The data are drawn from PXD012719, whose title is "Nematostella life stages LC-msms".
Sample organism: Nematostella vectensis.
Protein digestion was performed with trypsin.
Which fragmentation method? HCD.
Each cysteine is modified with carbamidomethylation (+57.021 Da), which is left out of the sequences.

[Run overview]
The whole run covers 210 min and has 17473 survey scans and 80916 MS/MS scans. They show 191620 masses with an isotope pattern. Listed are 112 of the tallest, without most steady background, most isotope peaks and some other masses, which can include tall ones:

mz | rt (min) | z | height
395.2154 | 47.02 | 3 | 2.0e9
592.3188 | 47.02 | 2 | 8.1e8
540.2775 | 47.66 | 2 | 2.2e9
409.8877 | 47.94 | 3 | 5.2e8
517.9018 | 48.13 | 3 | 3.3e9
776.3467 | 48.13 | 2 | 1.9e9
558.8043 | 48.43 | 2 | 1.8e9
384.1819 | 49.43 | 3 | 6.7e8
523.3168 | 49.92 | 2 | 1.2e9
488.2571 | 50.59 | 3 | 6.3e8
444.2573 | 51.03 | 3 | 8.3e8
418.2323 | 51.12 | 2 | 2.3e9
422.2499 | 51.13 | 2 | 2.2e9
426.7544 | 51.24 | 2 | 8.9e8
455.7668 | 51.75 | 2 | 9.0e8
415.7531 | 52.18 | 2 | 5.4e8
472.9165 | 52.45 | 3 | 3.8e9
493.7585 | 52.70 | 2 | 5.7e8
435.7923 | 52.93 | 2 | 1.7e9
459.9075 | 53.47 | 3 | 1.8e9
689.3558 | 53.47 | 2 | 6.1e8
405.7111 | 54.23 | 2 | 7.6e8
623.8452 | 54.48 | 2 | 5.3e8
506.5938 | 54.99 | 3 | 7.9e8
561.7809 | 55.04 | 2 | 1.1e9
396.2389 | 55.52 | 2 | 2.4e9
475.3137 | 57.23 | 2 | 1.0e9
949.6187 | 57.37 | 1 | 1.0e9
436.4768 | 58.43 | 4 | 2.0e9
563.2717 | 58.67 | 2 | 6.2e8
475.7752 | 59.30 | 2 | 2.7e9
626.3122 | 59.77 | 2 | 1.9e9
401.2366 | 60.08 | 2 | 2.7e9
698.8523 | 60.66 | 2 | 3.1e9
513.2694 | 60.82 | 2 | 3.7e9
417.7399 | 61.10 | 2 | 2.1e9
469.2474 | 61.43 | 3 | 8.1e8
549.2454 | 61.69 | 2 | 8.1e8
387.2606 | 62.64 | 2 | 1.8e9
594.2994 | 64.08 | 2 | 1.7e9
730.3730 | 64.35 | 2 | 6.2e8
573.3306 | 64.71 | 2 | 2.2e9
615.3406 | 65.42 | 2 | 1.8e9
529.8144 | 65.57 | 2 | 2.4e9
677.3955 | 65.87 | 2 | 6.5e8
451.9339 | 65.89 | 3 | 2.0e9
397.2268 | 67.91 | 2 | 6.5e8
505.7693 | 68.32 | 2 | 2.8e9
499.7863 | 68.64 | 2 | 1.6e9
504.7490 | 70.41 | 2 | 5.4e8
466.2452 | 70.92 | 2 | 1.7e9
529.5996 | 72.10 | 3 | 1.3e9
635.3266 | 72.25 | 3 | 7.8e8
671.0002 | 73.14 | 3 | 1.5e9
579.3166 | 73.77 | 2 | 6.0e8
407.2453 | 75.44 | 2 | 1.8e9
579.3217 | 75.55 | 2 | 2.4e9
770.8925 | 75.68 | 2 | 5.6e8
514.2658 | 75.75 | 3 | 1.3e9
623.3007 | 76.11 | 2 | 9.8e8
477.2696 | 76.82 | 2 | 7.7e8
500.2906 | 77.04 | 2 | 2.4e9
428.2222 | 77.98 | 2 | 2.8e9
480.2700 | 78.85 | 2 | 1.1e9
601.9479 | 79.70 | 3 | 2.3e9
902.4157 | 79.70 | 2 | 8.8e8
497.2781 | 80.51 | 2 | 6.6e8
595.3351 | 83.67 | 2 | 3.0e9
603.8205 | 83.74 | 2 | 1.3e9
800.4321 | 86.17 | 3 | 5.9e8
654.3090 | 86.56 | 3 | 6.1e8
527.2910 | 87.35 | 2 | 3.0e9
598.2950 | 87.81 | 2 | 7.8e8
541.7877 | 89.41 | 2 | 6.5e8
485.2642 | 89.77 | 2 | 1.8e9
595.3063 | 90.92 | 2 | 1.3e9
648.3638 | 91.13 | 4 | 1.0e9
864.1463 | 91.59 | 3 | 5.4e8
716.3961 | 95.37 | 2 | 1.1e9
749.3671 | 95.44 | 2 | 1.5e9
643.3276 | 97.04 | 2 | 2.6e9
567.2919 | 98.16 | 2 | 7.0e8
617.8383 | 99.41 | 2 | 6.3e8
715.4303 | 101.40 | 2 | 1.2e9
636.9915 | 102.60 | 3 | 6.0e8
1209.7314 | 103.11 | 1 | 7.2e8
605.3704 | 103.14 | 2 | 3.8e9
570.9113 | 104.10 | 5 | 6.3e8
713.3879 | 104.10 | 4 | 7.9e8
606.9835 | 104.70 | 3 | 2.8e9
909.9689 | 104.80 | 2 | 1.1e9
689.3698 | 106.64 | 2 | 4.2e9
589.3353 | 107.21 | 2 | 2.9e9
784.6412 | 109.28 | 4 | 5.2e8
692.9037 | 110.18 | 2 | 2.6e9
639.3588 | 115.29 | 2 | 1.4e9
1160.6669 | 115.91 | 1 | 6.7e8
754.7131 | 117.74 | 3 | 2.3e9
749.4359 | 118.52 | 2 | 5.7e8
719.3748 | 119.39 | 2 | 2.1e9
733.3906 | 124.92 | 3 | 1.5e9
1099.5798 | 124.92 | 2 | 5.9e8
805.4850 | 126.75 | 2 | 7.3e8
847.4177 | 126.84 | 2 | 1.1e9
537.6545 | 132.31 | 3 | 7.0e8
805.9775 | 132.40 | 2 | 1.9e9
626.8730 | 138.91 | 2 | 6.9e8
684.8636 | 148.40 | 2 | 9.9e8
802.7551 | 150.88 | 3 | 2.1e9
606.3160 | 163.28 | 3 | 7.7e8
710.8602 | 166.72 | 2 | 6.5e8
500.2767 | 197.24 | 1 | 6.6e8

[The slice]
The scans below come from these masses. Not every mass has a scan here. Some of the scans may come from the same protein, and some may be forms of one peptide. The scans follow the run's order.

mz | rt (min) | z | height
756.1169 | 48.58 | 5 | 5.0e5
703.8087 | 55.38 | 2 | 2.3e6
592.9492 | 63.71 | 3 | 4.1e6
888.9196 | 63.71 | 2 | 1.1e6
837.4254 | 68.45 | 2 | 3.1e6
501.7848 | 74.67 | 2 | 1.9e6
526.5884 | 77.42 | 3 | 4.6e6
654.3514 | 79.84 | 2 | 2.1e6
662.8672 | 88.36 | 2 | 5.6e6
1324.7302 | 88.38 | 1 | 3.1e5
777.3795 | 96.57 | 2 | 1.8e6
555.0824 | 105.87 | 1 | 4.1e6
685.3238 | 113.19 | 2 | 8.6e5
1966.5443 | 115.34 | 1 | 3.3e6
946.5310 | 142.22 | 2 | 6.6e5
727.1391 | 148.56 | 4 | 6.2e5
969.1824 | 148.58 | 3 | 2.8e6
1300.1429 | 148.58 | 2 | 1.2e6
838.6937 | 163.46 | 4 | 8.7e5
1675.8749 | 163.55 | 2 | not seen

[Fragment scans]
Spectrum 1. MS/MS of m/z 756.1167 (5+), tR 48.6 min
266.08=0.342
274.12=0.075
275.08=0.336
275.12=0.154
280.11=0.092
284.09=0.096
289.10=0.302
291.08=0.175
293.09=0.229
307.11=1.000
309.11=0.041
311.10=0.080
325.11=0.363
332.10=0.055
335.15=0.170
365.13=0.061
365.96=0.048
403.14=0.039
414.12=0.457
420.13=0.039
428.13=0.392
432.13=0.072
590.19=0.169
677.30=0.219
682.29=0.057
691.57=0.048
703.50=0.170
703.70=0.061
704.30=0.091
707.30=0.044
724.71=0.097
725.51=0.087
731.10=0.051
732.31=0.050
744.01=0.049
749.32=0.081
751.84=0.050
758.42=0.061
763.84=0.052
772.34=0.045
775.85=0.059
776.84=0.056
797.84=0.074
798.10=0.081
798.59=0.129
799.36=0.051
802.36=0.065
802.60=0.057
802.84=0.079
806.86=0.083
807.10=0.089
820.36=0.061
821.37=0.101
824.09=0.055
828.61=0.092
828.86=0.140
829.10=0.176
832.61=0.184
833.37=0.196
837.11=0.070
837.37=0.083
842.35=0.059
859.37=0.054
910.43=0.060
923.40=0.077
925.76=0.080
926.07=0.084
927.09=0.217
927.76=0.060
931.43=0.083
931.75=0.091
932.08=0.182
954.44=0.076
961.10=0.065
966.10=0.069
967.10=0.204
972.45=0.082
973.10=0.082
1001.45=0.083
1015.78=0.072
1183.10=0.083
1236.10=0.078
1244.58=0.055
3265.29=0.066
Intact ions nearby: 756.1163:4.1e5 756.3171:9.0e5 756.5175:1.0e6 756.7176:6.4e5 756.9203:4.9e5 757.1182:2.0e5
Putative peptide: no confident match

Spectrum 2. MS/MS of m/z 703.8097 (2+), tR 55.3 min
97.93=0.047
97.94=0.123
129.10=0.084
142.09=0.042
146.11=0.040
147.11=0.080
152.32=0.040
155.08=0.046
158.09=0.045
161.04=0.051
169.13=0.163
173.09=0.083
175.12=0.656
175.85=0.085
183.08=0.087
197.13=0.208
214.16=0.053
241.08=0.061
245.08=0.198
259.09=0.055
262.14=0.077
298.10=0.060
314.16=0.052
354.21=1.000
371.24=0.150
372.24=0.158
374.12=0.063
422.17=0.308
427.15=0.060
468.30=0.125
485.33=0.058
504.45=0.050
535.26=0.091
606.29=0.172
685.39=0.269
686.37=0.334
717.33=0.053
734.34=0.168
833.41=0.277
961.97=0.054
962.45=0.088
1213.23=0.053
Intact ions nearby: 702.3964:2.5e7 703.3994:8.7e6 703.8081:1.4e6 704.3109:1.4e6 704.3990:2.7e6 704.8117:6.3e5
Putative peptide: EADEEVQAICDK
How sure: 0.99
Protein: Cystatin domain-containing protein (NEMVEDRAFT_v1g187943, A7SBS4)
Annotated peaks: 129.10 -> y1-H2O | 147.11 -> y1 | 173.09 -> a2 | 183.08 -> b2-H2O | 262.14 -> y2 | 298.10 -> b3-H2O | 374.12 -> DEE internal | 422.17 -> y3 | 427.15 -> b4-H2O | 535.26 -> y4 | 606.29 -> y5 | 717.33 -> y6-NH3 | 734.34 -> y6 | 833.41 -> y7 | 962.45 -> y8

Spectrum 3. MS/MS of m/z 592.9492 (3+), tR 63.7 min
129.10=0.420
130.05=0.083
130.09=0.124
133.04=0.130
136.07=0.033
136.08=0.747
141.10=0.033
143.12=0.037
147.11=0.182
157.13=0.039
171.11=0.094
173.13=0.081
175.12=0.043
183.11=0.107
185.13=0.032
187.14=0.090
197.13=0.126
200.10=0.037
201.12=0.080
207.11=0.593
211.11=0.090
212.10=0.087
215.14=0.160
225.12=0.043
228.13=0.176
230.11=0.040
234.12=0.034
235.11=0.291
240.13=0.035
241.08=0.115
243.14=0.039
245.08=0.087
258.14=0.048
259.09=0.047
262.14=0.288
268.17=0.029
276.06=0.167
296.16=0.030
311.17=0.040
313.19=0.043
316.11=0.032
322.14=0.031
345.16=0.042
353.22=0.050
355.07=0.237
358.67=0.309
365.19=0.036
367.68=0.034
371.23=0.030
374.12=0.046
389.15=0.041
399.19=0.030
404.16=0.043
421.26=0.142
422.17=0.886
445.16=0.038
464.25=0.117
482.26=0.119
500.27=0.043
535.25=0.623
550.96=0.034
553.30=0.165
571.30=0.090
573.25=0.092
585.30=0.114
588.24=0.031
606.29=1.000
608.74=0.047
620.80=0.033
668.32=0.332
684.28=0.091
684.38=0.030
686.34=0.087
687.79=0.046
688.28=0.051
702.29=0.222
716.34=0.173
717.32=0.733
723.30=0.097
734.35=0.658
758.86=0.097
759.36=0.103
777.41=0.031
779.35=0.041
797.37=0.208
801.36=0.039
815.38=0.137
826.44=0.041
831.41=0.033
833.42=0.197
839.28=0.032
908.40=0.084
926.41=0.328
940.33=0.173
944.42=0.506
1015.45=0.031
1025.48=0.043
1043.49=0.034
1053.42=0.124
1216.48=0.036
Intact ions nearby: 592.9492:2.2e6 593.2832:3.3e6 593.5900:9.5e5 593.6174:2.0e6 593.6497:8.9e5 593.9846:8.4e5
Compared with scan 2, this peptide measures about 370.22 Da heavier. Recurring here: scan 2's y1, y2, y3, y4, y5, y6 and y7.
Putative peptide: ELKEADEEVQAICDK
How sure: 0.99
Protein: Cystatin domain-containing protein (NEMVEDRAFT_v1g187943, A7SBS4)
Annotated peaks: 129.10 -> y1-H2O | 130.09 -> y1-NH3 | 133.04 -> imm(C(cam)) | 147.11 -> y1 | 157.13 -> AI-CO internal | 185.13 -> AI internal | 200.10 -> QA internal | 215.14 -> a2 | 225.12 -> b2-H2O | 228.13 -> VQ internal | 240.13 -> KE-H2O internal | 241.08 -> EE-H2O internal | 243.14 -> b2 | 245.08 -> DE internal | 258.14 -> KE internal | 259.09 -> EE internal | 262.14 -> y2 | 276.06 -> CD internal | 313.19 -> QAI internal | 316.11 -> EAD internal | 345.16 -> AIC internal | 353.22 -> b3-H2O | 358.67 -> y6-H2O++ | 367.68 -> y6++ | 371.23 -> b3 | 374.12 -> DEE internal | 389.15 -> ICD internal | 399.19 -> b7-H2O++ | 404.16 -> y3-H2O | 422.17 -> y3 | 445.16 -> EADE internal | 482.26 -> b4-H2O | 500.27 -> b4 | 535.25 -> y4 | 553.30 -> b5-H2O | 571.30 -> b5 | 606.29 -> y5 | 668.32 -> b6-H2O | 686.34 -> b6 | 716.34 -> y6-H2O | 717.32 -> y6-NH3 | 734.35 -> y6 | 758.86 -> y13-H2O++ | 759.36 -> y13-H2O++ isotope | 797.37 -> b7-H2O | 815.38 -> b7 | 833.42 -> y7 | 926.41 -> b8-H2O | 944.42 -> b8 | 1025.48 -> b9-H2O | 1043.49 -> b9

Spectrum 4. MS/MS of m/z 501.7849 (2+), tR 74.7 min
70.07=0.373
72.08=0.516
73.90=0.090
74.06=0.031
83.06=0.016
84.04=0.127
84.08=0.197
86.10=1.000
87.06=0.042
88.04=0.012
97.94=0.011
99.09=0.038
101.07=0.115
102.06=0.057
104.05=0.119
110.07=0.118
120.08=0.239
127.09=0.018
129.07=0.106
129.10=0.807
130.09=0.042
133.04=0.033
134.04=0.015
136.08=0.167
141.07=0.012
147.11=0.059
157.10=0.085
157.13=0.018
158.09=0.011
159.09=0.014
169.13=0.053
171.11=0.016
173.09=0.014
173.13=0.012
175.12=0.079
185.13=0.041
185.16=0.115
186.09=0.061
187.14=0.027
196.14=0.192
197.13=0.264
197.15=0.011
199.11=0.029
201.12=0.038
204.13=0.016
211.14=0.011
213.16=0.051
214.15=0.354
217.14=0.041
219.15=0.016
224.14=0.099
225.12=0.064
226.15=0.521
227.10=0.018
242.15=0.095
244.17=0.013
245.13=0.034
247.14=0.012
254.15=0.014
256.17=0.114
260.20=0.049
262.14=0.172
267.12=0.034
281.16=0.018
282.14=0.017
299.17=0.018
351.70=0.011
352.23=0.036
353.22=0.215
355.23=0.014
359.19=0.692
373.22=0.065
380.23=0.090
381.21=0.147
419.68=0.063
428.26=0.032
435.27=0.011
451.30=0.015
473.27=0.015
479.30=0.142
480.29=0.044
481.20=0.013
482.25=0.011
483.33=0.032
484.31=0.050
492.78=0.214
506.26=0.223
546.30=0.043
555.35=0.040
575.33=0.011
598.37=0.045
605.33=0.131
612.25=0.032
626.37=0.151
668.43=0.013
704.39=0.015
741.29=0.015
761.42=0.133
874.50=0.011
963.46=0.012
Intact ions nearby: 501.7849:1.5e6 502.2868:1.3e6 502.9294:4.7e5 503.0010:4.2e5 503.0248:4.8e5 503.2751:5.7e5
Putative peptide: QIGVVFPKD
How sure: 0.99
Protein: Trans-1,2-dihydrobenzene-1,2-diol dehydrogenase (NEMVEDRAFT_v1g172894, A7SPL2)
Annotated peaks: 70.07 -> imm(P) | 72.08 -> imm(V) | 84.04 -> imm(Q-NH3) | 84.08 -> imm(K-NH3) | 86.10 -> imm(L/I) | 88.04 -> imm(D) | 101.07 -> a1 | 120.08 -> imm(F) | 129.10 -> GV-CO internal | 134.04 -> y1 | 157.10 -> GV internal | 171.11 -> IG internal | 214.15 -> a2 | 217.14 -> FP-CO internal | 219.15 -> VF-CO internal | 224.14 -> b2-H2O | 225.12 -> b2-NH3 | 226.15 -> PK internal | 242.15 -> b2 | 245.13 -> FP internal | 247.14 -> VF internal | 256.17 -> GVV internal | 262.14 -> y2 | 281.16 -> b3-H2O | 282.14 -> b3-NH3 | 299.17 -> b3 | 359.19 -> y3 | 373.22 -> FPK internal | 380.23 -> b4-H2O | 381.21 -> y7++ | 435.27 -> b8++ | 479.30 -> b5-H2O | 492.78 -> prec-H2O++ | 506.26 -> y4 | 605.33 -> y5 | 626.37 -> b6-H2O | 704.39 -> y6 | 761.42 -> y7 | 874.50 -> y8

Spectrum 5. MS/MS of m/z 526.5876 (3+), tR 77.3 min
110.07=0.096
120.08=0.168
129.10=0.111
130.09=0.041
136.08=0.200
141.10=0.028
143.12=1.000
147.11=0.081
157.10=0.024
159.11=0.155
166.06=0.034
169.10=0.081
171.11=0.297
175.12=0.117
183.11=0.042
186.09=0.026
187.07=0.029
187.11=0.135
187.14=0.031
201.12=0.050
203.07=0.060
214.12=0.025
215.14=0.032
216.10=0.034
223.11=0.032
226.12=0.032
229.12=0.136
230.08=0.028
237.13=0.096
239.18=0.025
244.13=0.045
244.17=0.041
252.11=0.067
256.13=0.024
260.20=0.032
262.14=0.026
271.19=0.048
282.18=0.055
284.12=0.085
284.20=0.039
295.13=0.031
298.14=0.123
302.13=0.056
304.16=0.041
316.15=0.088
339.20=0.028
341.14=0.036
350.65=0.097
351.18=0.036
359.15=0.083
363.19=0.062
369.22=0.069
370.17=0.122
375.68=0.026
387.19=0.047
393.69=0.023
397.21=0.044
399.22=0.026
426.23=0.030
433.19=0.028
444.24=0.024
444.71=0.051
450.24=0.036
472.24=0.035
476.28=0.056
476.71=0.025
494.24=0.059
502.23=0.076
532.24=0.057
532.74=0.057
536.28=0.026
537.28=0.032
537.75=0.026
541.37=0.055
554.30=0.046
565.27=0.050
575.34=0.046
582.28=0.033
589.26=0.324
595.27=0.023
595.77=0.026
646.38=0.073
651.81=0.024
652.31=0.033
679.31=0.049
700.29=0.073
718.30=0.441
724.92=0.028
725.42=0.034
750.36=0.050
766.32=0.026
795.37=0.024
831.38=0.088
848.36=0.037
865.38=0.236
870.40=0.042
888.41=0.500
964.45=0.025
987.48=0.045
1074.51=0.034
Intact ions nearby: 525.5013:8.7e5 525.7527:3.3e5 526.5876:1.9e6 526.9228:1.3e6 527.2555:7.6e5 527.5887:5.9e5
Putative peptide: not identified

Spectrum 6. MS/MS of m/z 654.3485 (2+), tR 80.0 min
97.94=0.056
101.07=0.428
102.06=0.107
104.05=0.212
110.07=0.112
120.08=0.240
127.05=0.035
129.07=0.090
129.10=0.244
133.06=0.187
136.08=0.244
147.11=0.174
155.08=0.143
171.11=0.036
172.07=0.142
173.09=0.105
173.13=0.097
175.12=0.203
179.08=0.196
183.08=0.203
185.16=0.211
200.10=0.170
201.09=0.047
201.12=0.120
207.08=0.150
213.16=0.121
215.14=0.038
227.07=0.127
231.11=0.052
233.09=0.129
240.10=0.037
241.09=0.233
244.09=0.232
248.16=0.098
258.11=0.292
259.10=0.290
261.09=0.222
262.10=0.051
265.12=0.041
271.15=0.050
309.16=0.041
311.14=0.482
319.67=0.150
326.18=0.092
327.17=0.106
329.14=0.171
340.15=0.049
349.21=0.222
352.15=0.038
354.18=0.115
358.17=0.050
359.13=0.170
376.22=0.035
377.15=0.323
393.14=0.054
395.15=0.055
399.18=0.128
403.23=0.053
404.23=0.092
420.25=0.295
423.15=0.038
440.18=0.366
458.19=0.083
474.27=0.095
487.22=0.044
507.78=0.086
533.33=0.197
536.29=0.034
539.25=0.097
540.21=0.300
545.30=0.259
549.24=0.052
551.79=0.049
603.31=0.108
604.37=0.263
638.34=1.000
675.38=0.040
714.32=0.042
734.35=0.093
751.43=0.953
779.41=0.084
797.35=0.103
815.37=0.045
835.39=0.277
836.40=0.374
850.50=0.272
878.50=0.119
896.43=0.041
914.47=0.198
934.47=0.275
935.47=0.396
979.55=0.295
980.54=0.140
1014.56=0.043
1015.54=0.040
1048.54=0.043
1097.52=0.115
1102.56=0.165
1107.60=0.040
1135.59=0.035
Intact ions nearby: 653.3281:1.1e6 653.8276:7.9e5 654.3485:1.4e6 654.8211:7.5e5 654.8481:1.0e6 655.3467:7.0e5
Putative peptide: EAQEVFALATTK
How sure: 0.99
Protein: Trans-1,2-dihydrobenzene-1,2-diol dehydrogenase (NEMVEDRAFT_v1g172894, A7SPL2)
Annotated peaks: 101.07 -> imm(Q) | 102.06 -> a1 | 120.08 -> imm(F) | 129.10 -> y1-H2O | 147.11 -> y1 | 173.09 -> a2 | 183.08 -> b2-H2O | 201.09 -> b2 | 248.16 -> y2 | 311.14 -> b3-H2O | 329.14 -> b3 | 349.21 -> y3 | 376.22 -> y7++ | 403.23 -> FALA internal | 420.25 -> y4 | 440.18 -> b4-H2O | 458.19 -> b4 | 533.33 -> y5 | 539.25 -> b5-H2O | 545.30 -> y10-H2O++ | 604.37 -> y6 | 751.43 -> y7 | 850.50 -> y8 | 979.55 -> y9 | 1107.60 -> y10

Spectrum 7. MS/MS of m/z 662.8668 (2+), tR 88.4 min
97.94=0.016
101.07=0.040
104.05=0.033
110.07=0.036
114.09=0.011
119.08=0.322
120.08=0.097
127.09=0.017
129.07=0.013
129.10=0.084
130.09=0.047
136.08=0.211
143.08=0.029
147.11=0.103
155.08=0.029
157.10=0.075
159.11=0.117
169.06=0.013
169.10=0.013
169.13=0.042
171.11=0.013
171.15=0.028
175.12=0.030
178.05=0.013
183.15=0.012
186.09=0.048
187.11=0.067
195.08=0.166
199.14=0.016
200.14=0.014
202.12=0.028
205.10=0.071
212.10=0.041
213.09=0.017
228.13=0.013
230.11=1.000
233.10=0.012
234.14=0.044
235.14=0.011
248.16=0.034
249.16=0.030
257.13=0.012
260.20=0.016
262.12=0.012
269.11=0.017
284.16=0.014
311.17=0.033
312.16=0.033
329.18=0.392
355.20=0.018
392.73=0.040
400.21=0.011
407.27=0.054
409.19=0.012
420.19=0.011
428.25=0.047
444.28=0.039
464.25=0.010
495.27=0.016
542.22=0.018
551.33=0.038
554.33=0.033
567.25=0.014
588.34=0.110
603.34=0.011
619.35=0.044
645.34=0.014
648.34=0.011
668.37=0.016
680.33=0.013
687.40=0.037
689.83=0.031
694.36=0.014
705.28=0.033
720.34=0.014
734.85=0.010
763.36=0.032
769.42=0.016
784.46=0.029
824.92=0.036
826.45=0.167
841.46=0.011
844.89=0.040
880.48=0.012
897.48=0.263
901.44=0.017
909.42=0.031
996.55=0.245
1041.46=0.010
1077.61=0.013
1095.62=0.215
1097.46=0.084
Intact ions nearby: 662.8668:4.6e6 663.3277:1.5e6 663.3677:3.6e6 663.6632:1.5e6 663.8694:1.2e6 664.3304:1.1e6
Putative peptide: TQVVAGTNFFIK
How sure: 0.99
Protein: Cystatin domain-containing protein (NEMVEDRAFT_v1g187943, A7SBS4)
Annotated peaks: 101.07 -> imm(Q) | 120.08 -> imm(F) | 129.07 -> AG internal | 129.10 -> y1-H2O | 130.09 -> y1-NH3 | 147.11 -> y1 | 171.11 -> VA internal | 171.15 -> VV-CO internal | 199.14 -> VV internal | 200.14 -> QV-CO internal | 202.12 -> a2 | 212.10 -> b2-H2O | 213.09 -> b2-NH3 | 228.13 -> QV internal | 230.11 -> b2 | 260.20 -> y2 | 262.12 -> NF internal | 311.17 -> b3-H2O | 312.16 -> b3-NH3 | 329.18 -> b3 | 407.27 -> y3 | 409.19 -> NFF internal | 420.19 -> GTNF internal | 428.25 -> b4 | 554.33 -> y4 | 603.34 -> y11-H2O++ | 668.37 -> y5 | 769.42 -> y6 | 826.45 -> y7 | 897.48 -> y8 | 901.44 -> b9-NH3 | 996.55 -> y9 | 1077.61 -> y10-H2O | 1095.62 -> y10

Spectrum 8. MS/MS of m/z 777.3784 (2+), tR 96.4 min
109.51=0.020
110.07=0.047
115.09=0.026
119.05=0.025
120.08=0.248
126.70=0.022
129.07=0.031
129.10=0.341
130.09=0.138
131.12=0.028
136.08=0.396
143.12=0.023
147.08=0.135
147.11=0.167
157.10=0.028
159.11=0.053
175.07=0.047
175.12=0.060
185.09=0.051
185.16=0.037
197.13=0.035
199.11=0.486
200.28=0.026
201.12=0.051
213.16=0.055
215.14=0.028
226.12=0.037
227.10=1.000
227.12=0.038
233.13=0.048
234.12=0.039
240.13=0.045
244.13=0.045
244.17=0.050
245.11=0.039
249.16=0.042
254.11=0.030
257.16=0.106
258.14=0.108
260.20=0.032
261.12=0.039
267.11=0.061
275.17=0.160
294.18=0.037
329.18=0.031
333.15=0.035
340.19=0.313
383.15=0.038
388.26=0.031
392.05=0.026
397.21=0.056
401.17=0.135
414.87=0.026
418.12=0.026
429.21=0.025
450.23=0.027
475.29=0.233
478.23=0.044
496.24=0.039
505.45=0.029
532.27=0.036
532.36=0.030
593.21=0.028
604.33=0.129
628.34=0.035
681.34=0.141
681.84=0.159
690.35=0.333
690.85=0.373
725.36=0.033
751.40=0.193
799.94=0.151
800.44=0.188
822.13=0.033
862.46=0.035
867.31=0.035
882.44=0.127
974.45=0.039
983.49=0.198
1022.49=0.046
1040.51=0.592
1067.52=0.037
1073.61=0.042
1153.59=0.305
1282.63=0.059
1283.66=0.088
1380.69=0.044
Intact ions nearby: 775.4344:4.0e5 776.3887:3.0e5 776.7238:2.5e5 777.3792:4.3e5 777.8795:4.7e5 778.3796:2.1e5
Putative peptide: SSPELGTMFESIQK
How sure: 0.99
Protein: TATA-binding protein interacting (TIP20) domain-containing protein (NEMVEDRAFT_v1g128612, A7SR98)
Annotated peaks: 120.08 -> imm(F) | 129.10 -> y1-H2O | 130.09 -> y1-NH3 | 147.08 -> a2 | 147.11 -> y1 | 157.10 -> SP-CO internal | 175.07 -> b2 | 185.09 -> SP internal | 199.11 -> PE-CO internal | 201.12 -> SI internal | 227.10 -> PE internal | 244.13 -> a3 | 254.11 -> b3-H2O | 257.16 -> y2-H2O | 258.14 -> y2-NH3 | 275.17 -> y2 | 329.18 -> SIQ internal | 340.19 -> PEL internal | 383.15 -> b4-H2O | 388.26 -> y3 | 397.21 -> PELG internal | 401.17 -> b4 | 475.29 -> y4 | 496.24 -> b5-H2O | 604.33 -> y5 | 681.34 -> y12-H2O++ | 681.84 -> y12-H2O++ isotope | 690.35 -> y12++ | 690.85 -> y12++ isotope | 751.40 -> y6 | 882.44 -> y7 | 983.49 -> y8 | 1040.51 -> y9 | 1153.59 -> y10 | 1282.63 -> y11

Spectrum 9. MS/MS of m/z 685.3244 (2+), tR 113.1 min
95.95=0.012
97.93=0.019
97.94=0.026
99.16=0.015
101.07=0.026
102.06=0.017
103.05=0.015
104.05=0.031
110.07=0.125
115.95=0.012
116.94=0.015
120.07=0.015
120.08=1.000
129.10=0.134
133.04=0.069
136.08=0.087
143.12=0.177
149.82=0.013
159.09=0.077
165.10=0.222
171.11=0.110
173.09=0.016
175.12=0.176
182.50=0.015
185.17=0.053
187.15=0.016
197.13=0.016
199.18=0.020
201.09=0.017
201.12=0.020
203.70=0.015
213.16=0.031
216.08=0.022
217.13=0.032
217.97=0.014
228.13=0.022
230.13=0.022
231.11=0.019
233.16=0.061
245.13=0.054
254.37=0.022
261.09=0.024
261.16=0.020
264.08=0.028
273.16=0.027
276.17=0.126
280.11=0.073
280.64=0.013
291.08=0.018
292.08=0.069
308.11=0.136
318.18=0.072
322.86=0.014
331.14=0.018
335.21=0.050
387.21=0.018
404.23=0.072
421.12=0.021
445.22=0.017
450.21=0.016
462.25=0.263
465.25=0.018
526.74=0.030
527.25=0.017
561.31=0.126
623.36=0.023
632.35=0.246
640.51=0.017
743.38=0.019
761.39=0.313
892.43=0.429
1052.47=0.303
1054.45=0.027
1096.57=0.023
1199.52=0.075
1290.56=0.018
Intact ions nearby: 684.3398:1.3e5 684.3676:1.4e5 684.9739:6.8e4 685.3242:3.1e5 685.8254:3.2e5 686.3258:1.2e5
Putative peptide: GLFCMEAVWTR
How sure: 0.99
Protein: Trans-1,2-dihydrobenzene-1,2-diol dehydrogenase (NEMVEDRAFT_v1g172894, A7SPL2)
Annotated peaks: 102.06 -> imm(E) | 104.05 -> imm(M) | 120.08 -> imm(F) | 133.04 -> imm(C(cam)) | 143.12 -> a2 | 159.09 -> imm(W) | 171.11 -> b2 | 173.09 -> EA-CO internal | 175.12 -> y1 | 201.09 -> EA internal | 233.16 -> LF-CO internal | 261.09 -> ME internal | 261.16 -> LF internal | 264.08 -> CM-CO internal | 276.17 -> y2 | 280.11 -> FC-CO internal | 292.08 -> CM internal | 308.11 -> FC internal | 318.18 -> b3 | 387.21 -> VWT internal | 421.12 -> CME internal | 445.22 -> y3-NH3 | 462.25 -> y3 | 526.74 -> y8++ | 561.31 -> y4 | 632.35 -> y5 | 743.38 -> y6-H2O | 761.39 -> y6 | 892.43 -> y7 | 1052.47 -> y8 | 1199.52 -> y9

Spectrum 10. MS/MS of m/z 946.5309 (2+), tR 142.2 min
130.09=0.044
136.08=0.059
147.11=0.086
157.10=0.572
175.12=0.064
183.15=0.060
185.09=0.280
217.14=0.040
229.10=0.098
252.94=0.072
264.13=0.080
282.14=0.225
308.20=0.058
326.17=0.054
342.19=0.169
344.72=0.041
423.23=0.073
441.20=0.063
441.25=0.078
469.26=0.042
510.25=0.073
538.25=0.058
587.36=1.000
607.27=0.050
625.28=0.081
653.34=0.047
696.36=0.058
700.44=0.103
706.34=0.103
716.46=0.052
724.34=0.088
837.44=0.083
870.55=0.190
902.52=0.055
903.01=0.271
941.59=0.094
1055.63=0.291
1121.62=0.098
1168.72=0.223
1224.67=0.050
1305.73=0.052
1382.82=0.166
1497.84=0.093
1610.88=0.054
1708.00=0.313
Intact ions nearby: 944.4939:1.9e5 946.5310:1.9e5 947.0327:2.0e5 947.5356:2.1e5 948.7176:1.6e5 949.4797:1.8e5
Putative peptide: SPPIDDVINAGLIPMLVK
How sure: 0.99
Protein: Importin subunit alpha (NEMVEDRAFT_v1g195115, A7T055)
Annotated peaks: 130.09 -> y1-NH3 | 147.11 -> y1 | 157.10 -> a2 | 185.09 -> b2 | 229.10 -> PM internal | 264.13 -> b3-H2O | 282.14 -> b3 | 308.20 -> PPI internal | 326.17 -> PID internal | 342.19 -> IPM internal | 423.23 -> PPID internal | 441.20 -> PIDD internal | 441.25 -> PMLV internal | 510.25 -> b5 | 538.25 -> PPIDD internal | 587.36 -> y5 | 607.27 -> b6-H2O | 625.28 -> b6 | 696.36 -> a7 | 700.44 -> y6 | 706.34 -> b7-H2O | 724.34 -> b7 | 837.44 -> b8 | 870.55 -> y8 | 903.01 -> y17++ | 941.59 -> y9 | 1055.63 -> y10 | 1168.72 -> y11 | 1382.82 -> y13 | 1497.84 -> y14

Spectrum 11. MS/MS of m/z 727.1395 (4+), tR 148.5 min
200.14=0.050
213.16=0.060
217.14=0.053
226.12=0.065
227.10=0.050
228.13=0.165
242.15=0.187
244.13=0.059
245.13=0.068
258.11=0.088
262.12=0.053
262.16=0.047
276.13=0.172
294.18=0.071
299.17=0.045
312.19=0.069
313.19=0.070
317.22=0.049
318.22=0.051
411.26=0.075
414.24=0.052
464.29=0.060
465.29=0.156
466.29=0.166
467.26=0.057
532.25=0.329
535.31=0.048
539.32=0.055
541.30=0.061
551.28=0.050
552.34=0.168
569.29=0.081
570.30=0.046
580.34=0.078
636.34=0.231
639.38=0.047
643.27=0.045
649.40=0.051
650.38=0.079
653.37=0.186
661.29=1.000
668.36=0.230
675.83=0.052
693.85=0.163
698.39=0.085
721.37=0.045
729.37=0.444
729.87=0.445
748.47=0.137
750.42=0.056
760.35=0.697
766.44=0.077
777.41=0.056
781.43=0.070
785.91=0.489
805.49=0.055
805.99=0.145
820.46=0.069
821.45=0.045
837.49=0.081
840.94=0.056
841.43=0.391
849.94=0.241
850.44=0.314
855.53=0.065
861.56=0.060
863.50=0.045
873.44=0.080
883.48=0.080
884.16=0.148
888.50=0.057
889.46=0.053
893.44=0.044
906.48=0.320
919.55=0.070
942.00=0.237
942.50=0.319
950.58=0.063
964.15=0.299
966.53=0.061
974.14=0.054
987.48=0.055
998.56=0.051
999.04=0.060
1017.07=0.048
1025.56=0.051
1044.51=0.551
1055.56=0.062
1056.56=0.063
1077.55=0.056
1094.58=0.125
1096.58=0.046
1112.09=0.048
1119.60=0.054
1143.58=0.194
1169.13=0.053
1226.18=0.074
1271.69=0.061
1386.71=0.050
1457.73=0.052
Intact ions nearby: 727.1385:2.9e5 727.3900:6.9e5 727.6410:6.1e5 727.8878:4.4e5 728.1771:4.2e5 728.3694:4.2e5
Putative peptide: GAEPTLVQNLALQLADKVGNLVENNER
How sure: 0.99
Protein: PCI domain-containing protein (NEMVEDRAFT_v1g20376, A7S347)
Annotated peaks: 200.14 -> VQ-CO internal | 213.16 -> LV internal | 227.10 -> EP internal | 228.13 -> VQ internal | 242.15 -> LQ internal | 244.13 -> DK internal | 258.11 -> b3 | 294.18 -> PTL-H2O internal | 299.17 -> NLA internal | 312.19 -> PTL internal | 313.19 -> ALQ internal | 411.26 -> PTLV internal | 532.25 -> y4 | 539.32 -> PTLVQ internal | 541.30 -> a6 | 551.28 -> b6-H2O | 569.29 -> b6 | 636.34 -> y11++ | 643.27 -> y5-H2O | 661.29 -> y5 | 668.36 -> b7 | 693.85 -> y12++ | 729.37 -> y13++ | 729.87 -> y13++ isotope | 760.35 -> y6 | 777.41 -> y14-NH3++ | 785.91 -> y14++ | 840.94 -> y15-H2O++ | 841.43 -> y15-NH3++ | 849.94 -> y15++ | 850.44 -> y15++ isotope | 873.44 -> y7 | 883.48 -> y24+++ | 893.44 -> b9-NH3 | 906.48 -> y16++ | 942.00 -> y17++ | 942.50 -> y17++ isotope | 987.48 -> y8 | 998.56 -> y18++ | 1017.07 -> b20++ | 1044.51 -> y9 | 1055.56 -> y19++ | 1077.55 -> b11-NH3 | 1094.58 -> b11 | 1119.60 -> y20++ | 1143.58 -> y10 | 1169.13 -> y21++ | 1271.69 -> y11 | 1386.71 -> y12 | 1457.73 -> y13

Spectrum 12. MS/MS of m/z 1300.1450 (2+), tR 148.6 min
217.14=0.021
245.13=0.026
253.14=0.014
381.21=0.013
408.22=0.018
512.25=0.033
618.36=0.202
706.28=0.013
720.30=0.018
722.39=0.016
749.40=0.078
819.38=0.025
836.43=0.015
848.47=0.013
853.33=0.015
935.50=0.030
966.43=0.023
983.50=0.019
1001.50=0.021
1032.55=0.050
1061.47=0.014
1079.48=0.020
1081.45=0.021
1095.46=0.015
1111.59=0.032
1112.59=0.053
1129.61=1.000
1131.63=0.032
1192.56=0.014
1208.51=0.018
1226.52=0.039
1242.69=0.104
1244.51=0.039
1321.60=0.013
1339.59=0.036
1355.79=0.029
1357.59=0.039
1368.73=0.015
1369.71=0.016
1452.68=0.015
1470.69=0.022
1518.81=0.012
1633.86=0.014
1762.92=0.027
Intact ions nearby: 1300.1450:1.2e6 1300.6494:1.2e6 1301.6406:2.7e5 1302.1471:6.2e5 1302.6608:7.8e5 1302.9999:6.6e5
Putative peptide: IMFSDGSVEDYLLPPSVMPLNFK
How sure: 0.99
Protein: Trans-1,2-dihydrobenzene-1,2-diol dehydrogenase (NEMVEDRAFT_v1g172894, A7SPL2)
Annotated peaks: 217.14 -> a2 | 245.13 -> b2 | 381.21 -> PPSV internal | 408.22 -> y3 | 512.25 -> PPSVM internal | 618.36 -> y5 | 720.30 -> b7-H2O | 749.40 -> y6 | 819.38 -> b8-H2O | 848.47 -> y7 | 935.50 -> y8 | 966.43 -> b9 | 1032.55 -> y9 | 1081.45 -> b10 | 1111.59 -> y10-H2O | 1112.59 -> y10-NH3 | 1129.61 -> y10 | 1226.52 -> b11-H2O | 1242.69 -> y11 | 1244.51 -> b11 | 1339.59 -> b12-H2O | 1355.79 -> y12 | 1357.59 -> b12 | 1452.68 -> b13-H2O | 1470.69 -> b13 | 1518.81 -> y13 | 1633.86 -> y14 | 1762.92 -> y15

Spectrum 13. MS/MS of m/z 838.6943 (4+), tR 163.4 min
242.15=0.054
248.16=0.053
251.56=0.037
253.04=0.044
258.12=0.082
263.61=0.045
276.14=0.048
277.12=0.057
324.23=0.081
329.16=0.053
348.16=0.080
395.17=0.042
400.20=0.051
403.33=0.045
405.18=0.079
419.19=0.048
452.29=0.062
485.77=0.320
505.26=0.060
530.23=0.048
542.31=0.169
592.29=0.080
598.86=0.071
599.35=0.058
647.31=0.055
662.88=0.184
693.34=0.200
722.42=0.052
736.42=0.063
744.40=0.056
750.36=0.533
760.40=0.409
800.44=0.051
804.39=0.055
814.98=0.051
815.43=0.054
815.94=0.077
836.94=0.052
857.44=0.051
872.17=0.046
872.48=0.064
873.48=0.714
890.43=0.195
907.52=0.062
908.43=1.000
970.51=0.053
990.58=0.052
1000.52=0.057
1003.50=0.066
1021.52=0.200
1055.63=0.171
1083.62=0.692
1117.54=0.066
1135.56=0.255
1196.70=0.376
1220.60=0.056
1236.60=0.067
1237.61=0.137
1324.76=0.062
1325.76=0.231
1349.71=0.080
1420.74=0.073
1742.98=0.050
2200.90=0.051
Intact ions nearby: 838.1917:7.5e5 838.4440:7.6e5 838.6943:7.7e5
Putative peptide: LLDRFDLPLLQFEAAWALTNIASGTSEQTK via the M+3 peak
How sure: 0.99
Protein: Importin subunit alpha (NEMVEDRAFT_v1g195115, A7T055)
Annotated peaks: 242.15 -> LQ internal | 248.16 -> y2 | 258.12 -> AW internal | 276.14 -> QF internal | 277.12 -> FE internal | 324.23 -> LPL internal | 329.16 -> AAW internal | 348.16 -> FEA internal | 400.20 -> AAWA internal | 405.18 -> QFE internal | 419.19 -> y8++ | 452.29 -> PLLQ internal | 485.77 -> b8++ | 505.26 -> y4 | 542.31 -> b9++ | 592.29 -> y5 | 598.86 -> b10++ | 599.35 -> PLLQF internal | 662.88 -> b11++ | 693.34 -> y6 | 736.42 -> b12++ | 750.36 -> y7 | 760.40 -> b6 | 873.48 -> b7 | 890.43 -> y9-H2O | 908.43 -> y9 | 1000.52 -> b17++ | 1003.50 -> y10-H2O | 1021.52 -> y10 | 1055.63 -> a9 | 1083.62 -> b9 | 1117.54 -> y11-H2O | 1135.56 -> y11 | 1196.70 -> b10 | 1236.60 -> y12 | 1237.61 -> y12 isotope | 1324.76 -> b11 | 1325.76 -> b11 isotope | 1349.71 -> y13 | 1420.74 -> y14 | 1742.98 -> b15

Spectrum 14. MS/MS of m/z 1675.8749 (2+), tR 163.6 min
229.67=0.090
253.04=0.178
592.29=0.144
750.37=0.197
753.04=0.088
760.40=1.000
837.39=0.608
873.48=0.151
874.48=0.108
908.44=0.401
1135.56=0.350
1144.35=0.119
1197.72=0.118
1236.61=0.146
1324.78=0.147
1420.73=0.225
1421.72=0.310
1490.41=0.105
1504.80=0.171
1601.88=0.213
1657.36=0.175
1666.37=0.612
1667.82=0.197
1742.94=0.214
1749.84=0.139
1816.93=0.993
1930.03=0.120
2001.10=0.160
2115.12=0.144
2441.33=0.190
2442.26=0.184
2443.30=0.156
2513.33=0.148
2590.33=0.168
Putative peptide: LLDRFDLPLLQFEAAWALTNIASGTSEQTK via the M+2 peak
How sure: 0.85
Protein: Importin subunit alpha (NEMVEDRAFT_v1g195115, A7T055)
Annotated peaks: 592.29 -> y5 | 750.37 -> y7 | 760.40 -> b6 | 837.39 -> y8 | 873.48 -> b7 | 908.44 -> y9 | 1135.56 -> y11 | 1236.61 -> y12 | 1324.78 -> b11 | 1420.73 -> y14 | 1666.37 -> prec-NH3++ | 1742.94 -> b15 | 2441.33 -> b21

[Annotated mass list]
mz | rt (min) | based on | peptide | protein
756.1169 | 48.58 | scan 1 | not assigned | -
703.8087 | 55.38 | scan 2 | EADEEVQAICDK | Cystatin domain-containing protein (A7SBS4)
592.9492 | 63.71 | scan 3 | ELKEADEEVQAICDK | Cystatin domain-containing protein (A7SBS4)
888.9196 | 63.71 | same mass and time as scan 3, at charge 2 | ELKEADEEVQAICDK | Cystatin domain-containing protein (A7SBS4)
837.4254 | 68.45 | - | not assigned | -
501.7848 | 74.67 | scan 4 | QIGVVFPKD | Trans-1,2-dihydrobenzene-1,2-diol dehydrogenase (A7SPL2)
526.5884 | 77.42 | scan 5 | not assigned | -
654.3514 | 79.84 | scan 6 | EAQEVFALATTK | Trans-1,2-dihydrobenzene-1,2-diol dehydrogenase (A7SPL2)
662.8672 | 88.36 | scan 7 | TQVVAGTNFFIK | Cystatin domain-containing protein (A7SBS4)
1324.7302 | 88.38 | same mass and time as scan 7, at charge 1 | TQVVAGTNFFIK | Cystatin domain-containing protein (A7SBS4)
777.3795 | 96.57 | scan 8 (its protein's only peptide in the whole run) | SSPELGTMFESIQK | TATA-binding protein interacting (TIP20) domain-containing protein (A7SR98) (rests on one peptide)
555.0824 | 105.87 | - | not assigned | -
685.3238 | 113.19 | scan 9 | GLFCMEAVWTR | Trans-1,2-dihydrobenzene-1,2-diol dehydrogenase (A7SPL2)
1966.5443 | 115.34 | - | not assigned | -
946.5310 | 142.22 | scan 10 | SPPIDDVINAGLIPMLVK | Importin subunit alpha (A7T055)
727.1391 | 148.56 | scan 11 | GAEPTLVQNLALQLADKVGNLVENNER | PCI domain-containing protein (A7S347)
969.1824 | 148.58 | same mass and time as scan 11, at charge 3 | GAEPTLVQNLALQLADKVGNLVENNER | PCI domain-containing protein (A7S347)
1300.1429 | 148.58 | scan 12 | IMFSDGSVEDYLLPPSVMPLNFK | Trans-1,2-dihydrobenzene-1,2-diol dehydrogenase (A7SPL2)
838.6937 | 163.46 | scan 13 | LLDRFDLPLLQFEAAWALTNIASGTSEQTK via the M+3 peak | Importin subunit alpha (A7T055)
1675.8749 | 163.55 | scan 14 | LLDRFDLPLLQFEAAWALTNIASGTSEQTK via the M+2 peak | Importin subunit alpha (A7T055)

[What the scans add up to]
- Scans 2, 3 and 7: 3 peptides of Cystatin domain-containing protein (NEMVEDRAFT_v1g187943, A7SBS4). These scans cover residues 10-24 and 47-58 of its 104 residues.
- Scans 4, 6, 9 and 12: 4 peptides of Trans-1,2-dihydrobenzene-1,2-diol dehydrogenase (NEMVEDRAFT_v1g172894, A7SPL2). These scans cover residues 107-129, 266-288 and 332-340 of its 340 residues.
- Scans 10, 13 and 14: 2 peptides of Importin subunit alpha (NEMVEDRAFT_v1g195115, A7T055). These scans cover residues 103-150 of its 524 residues.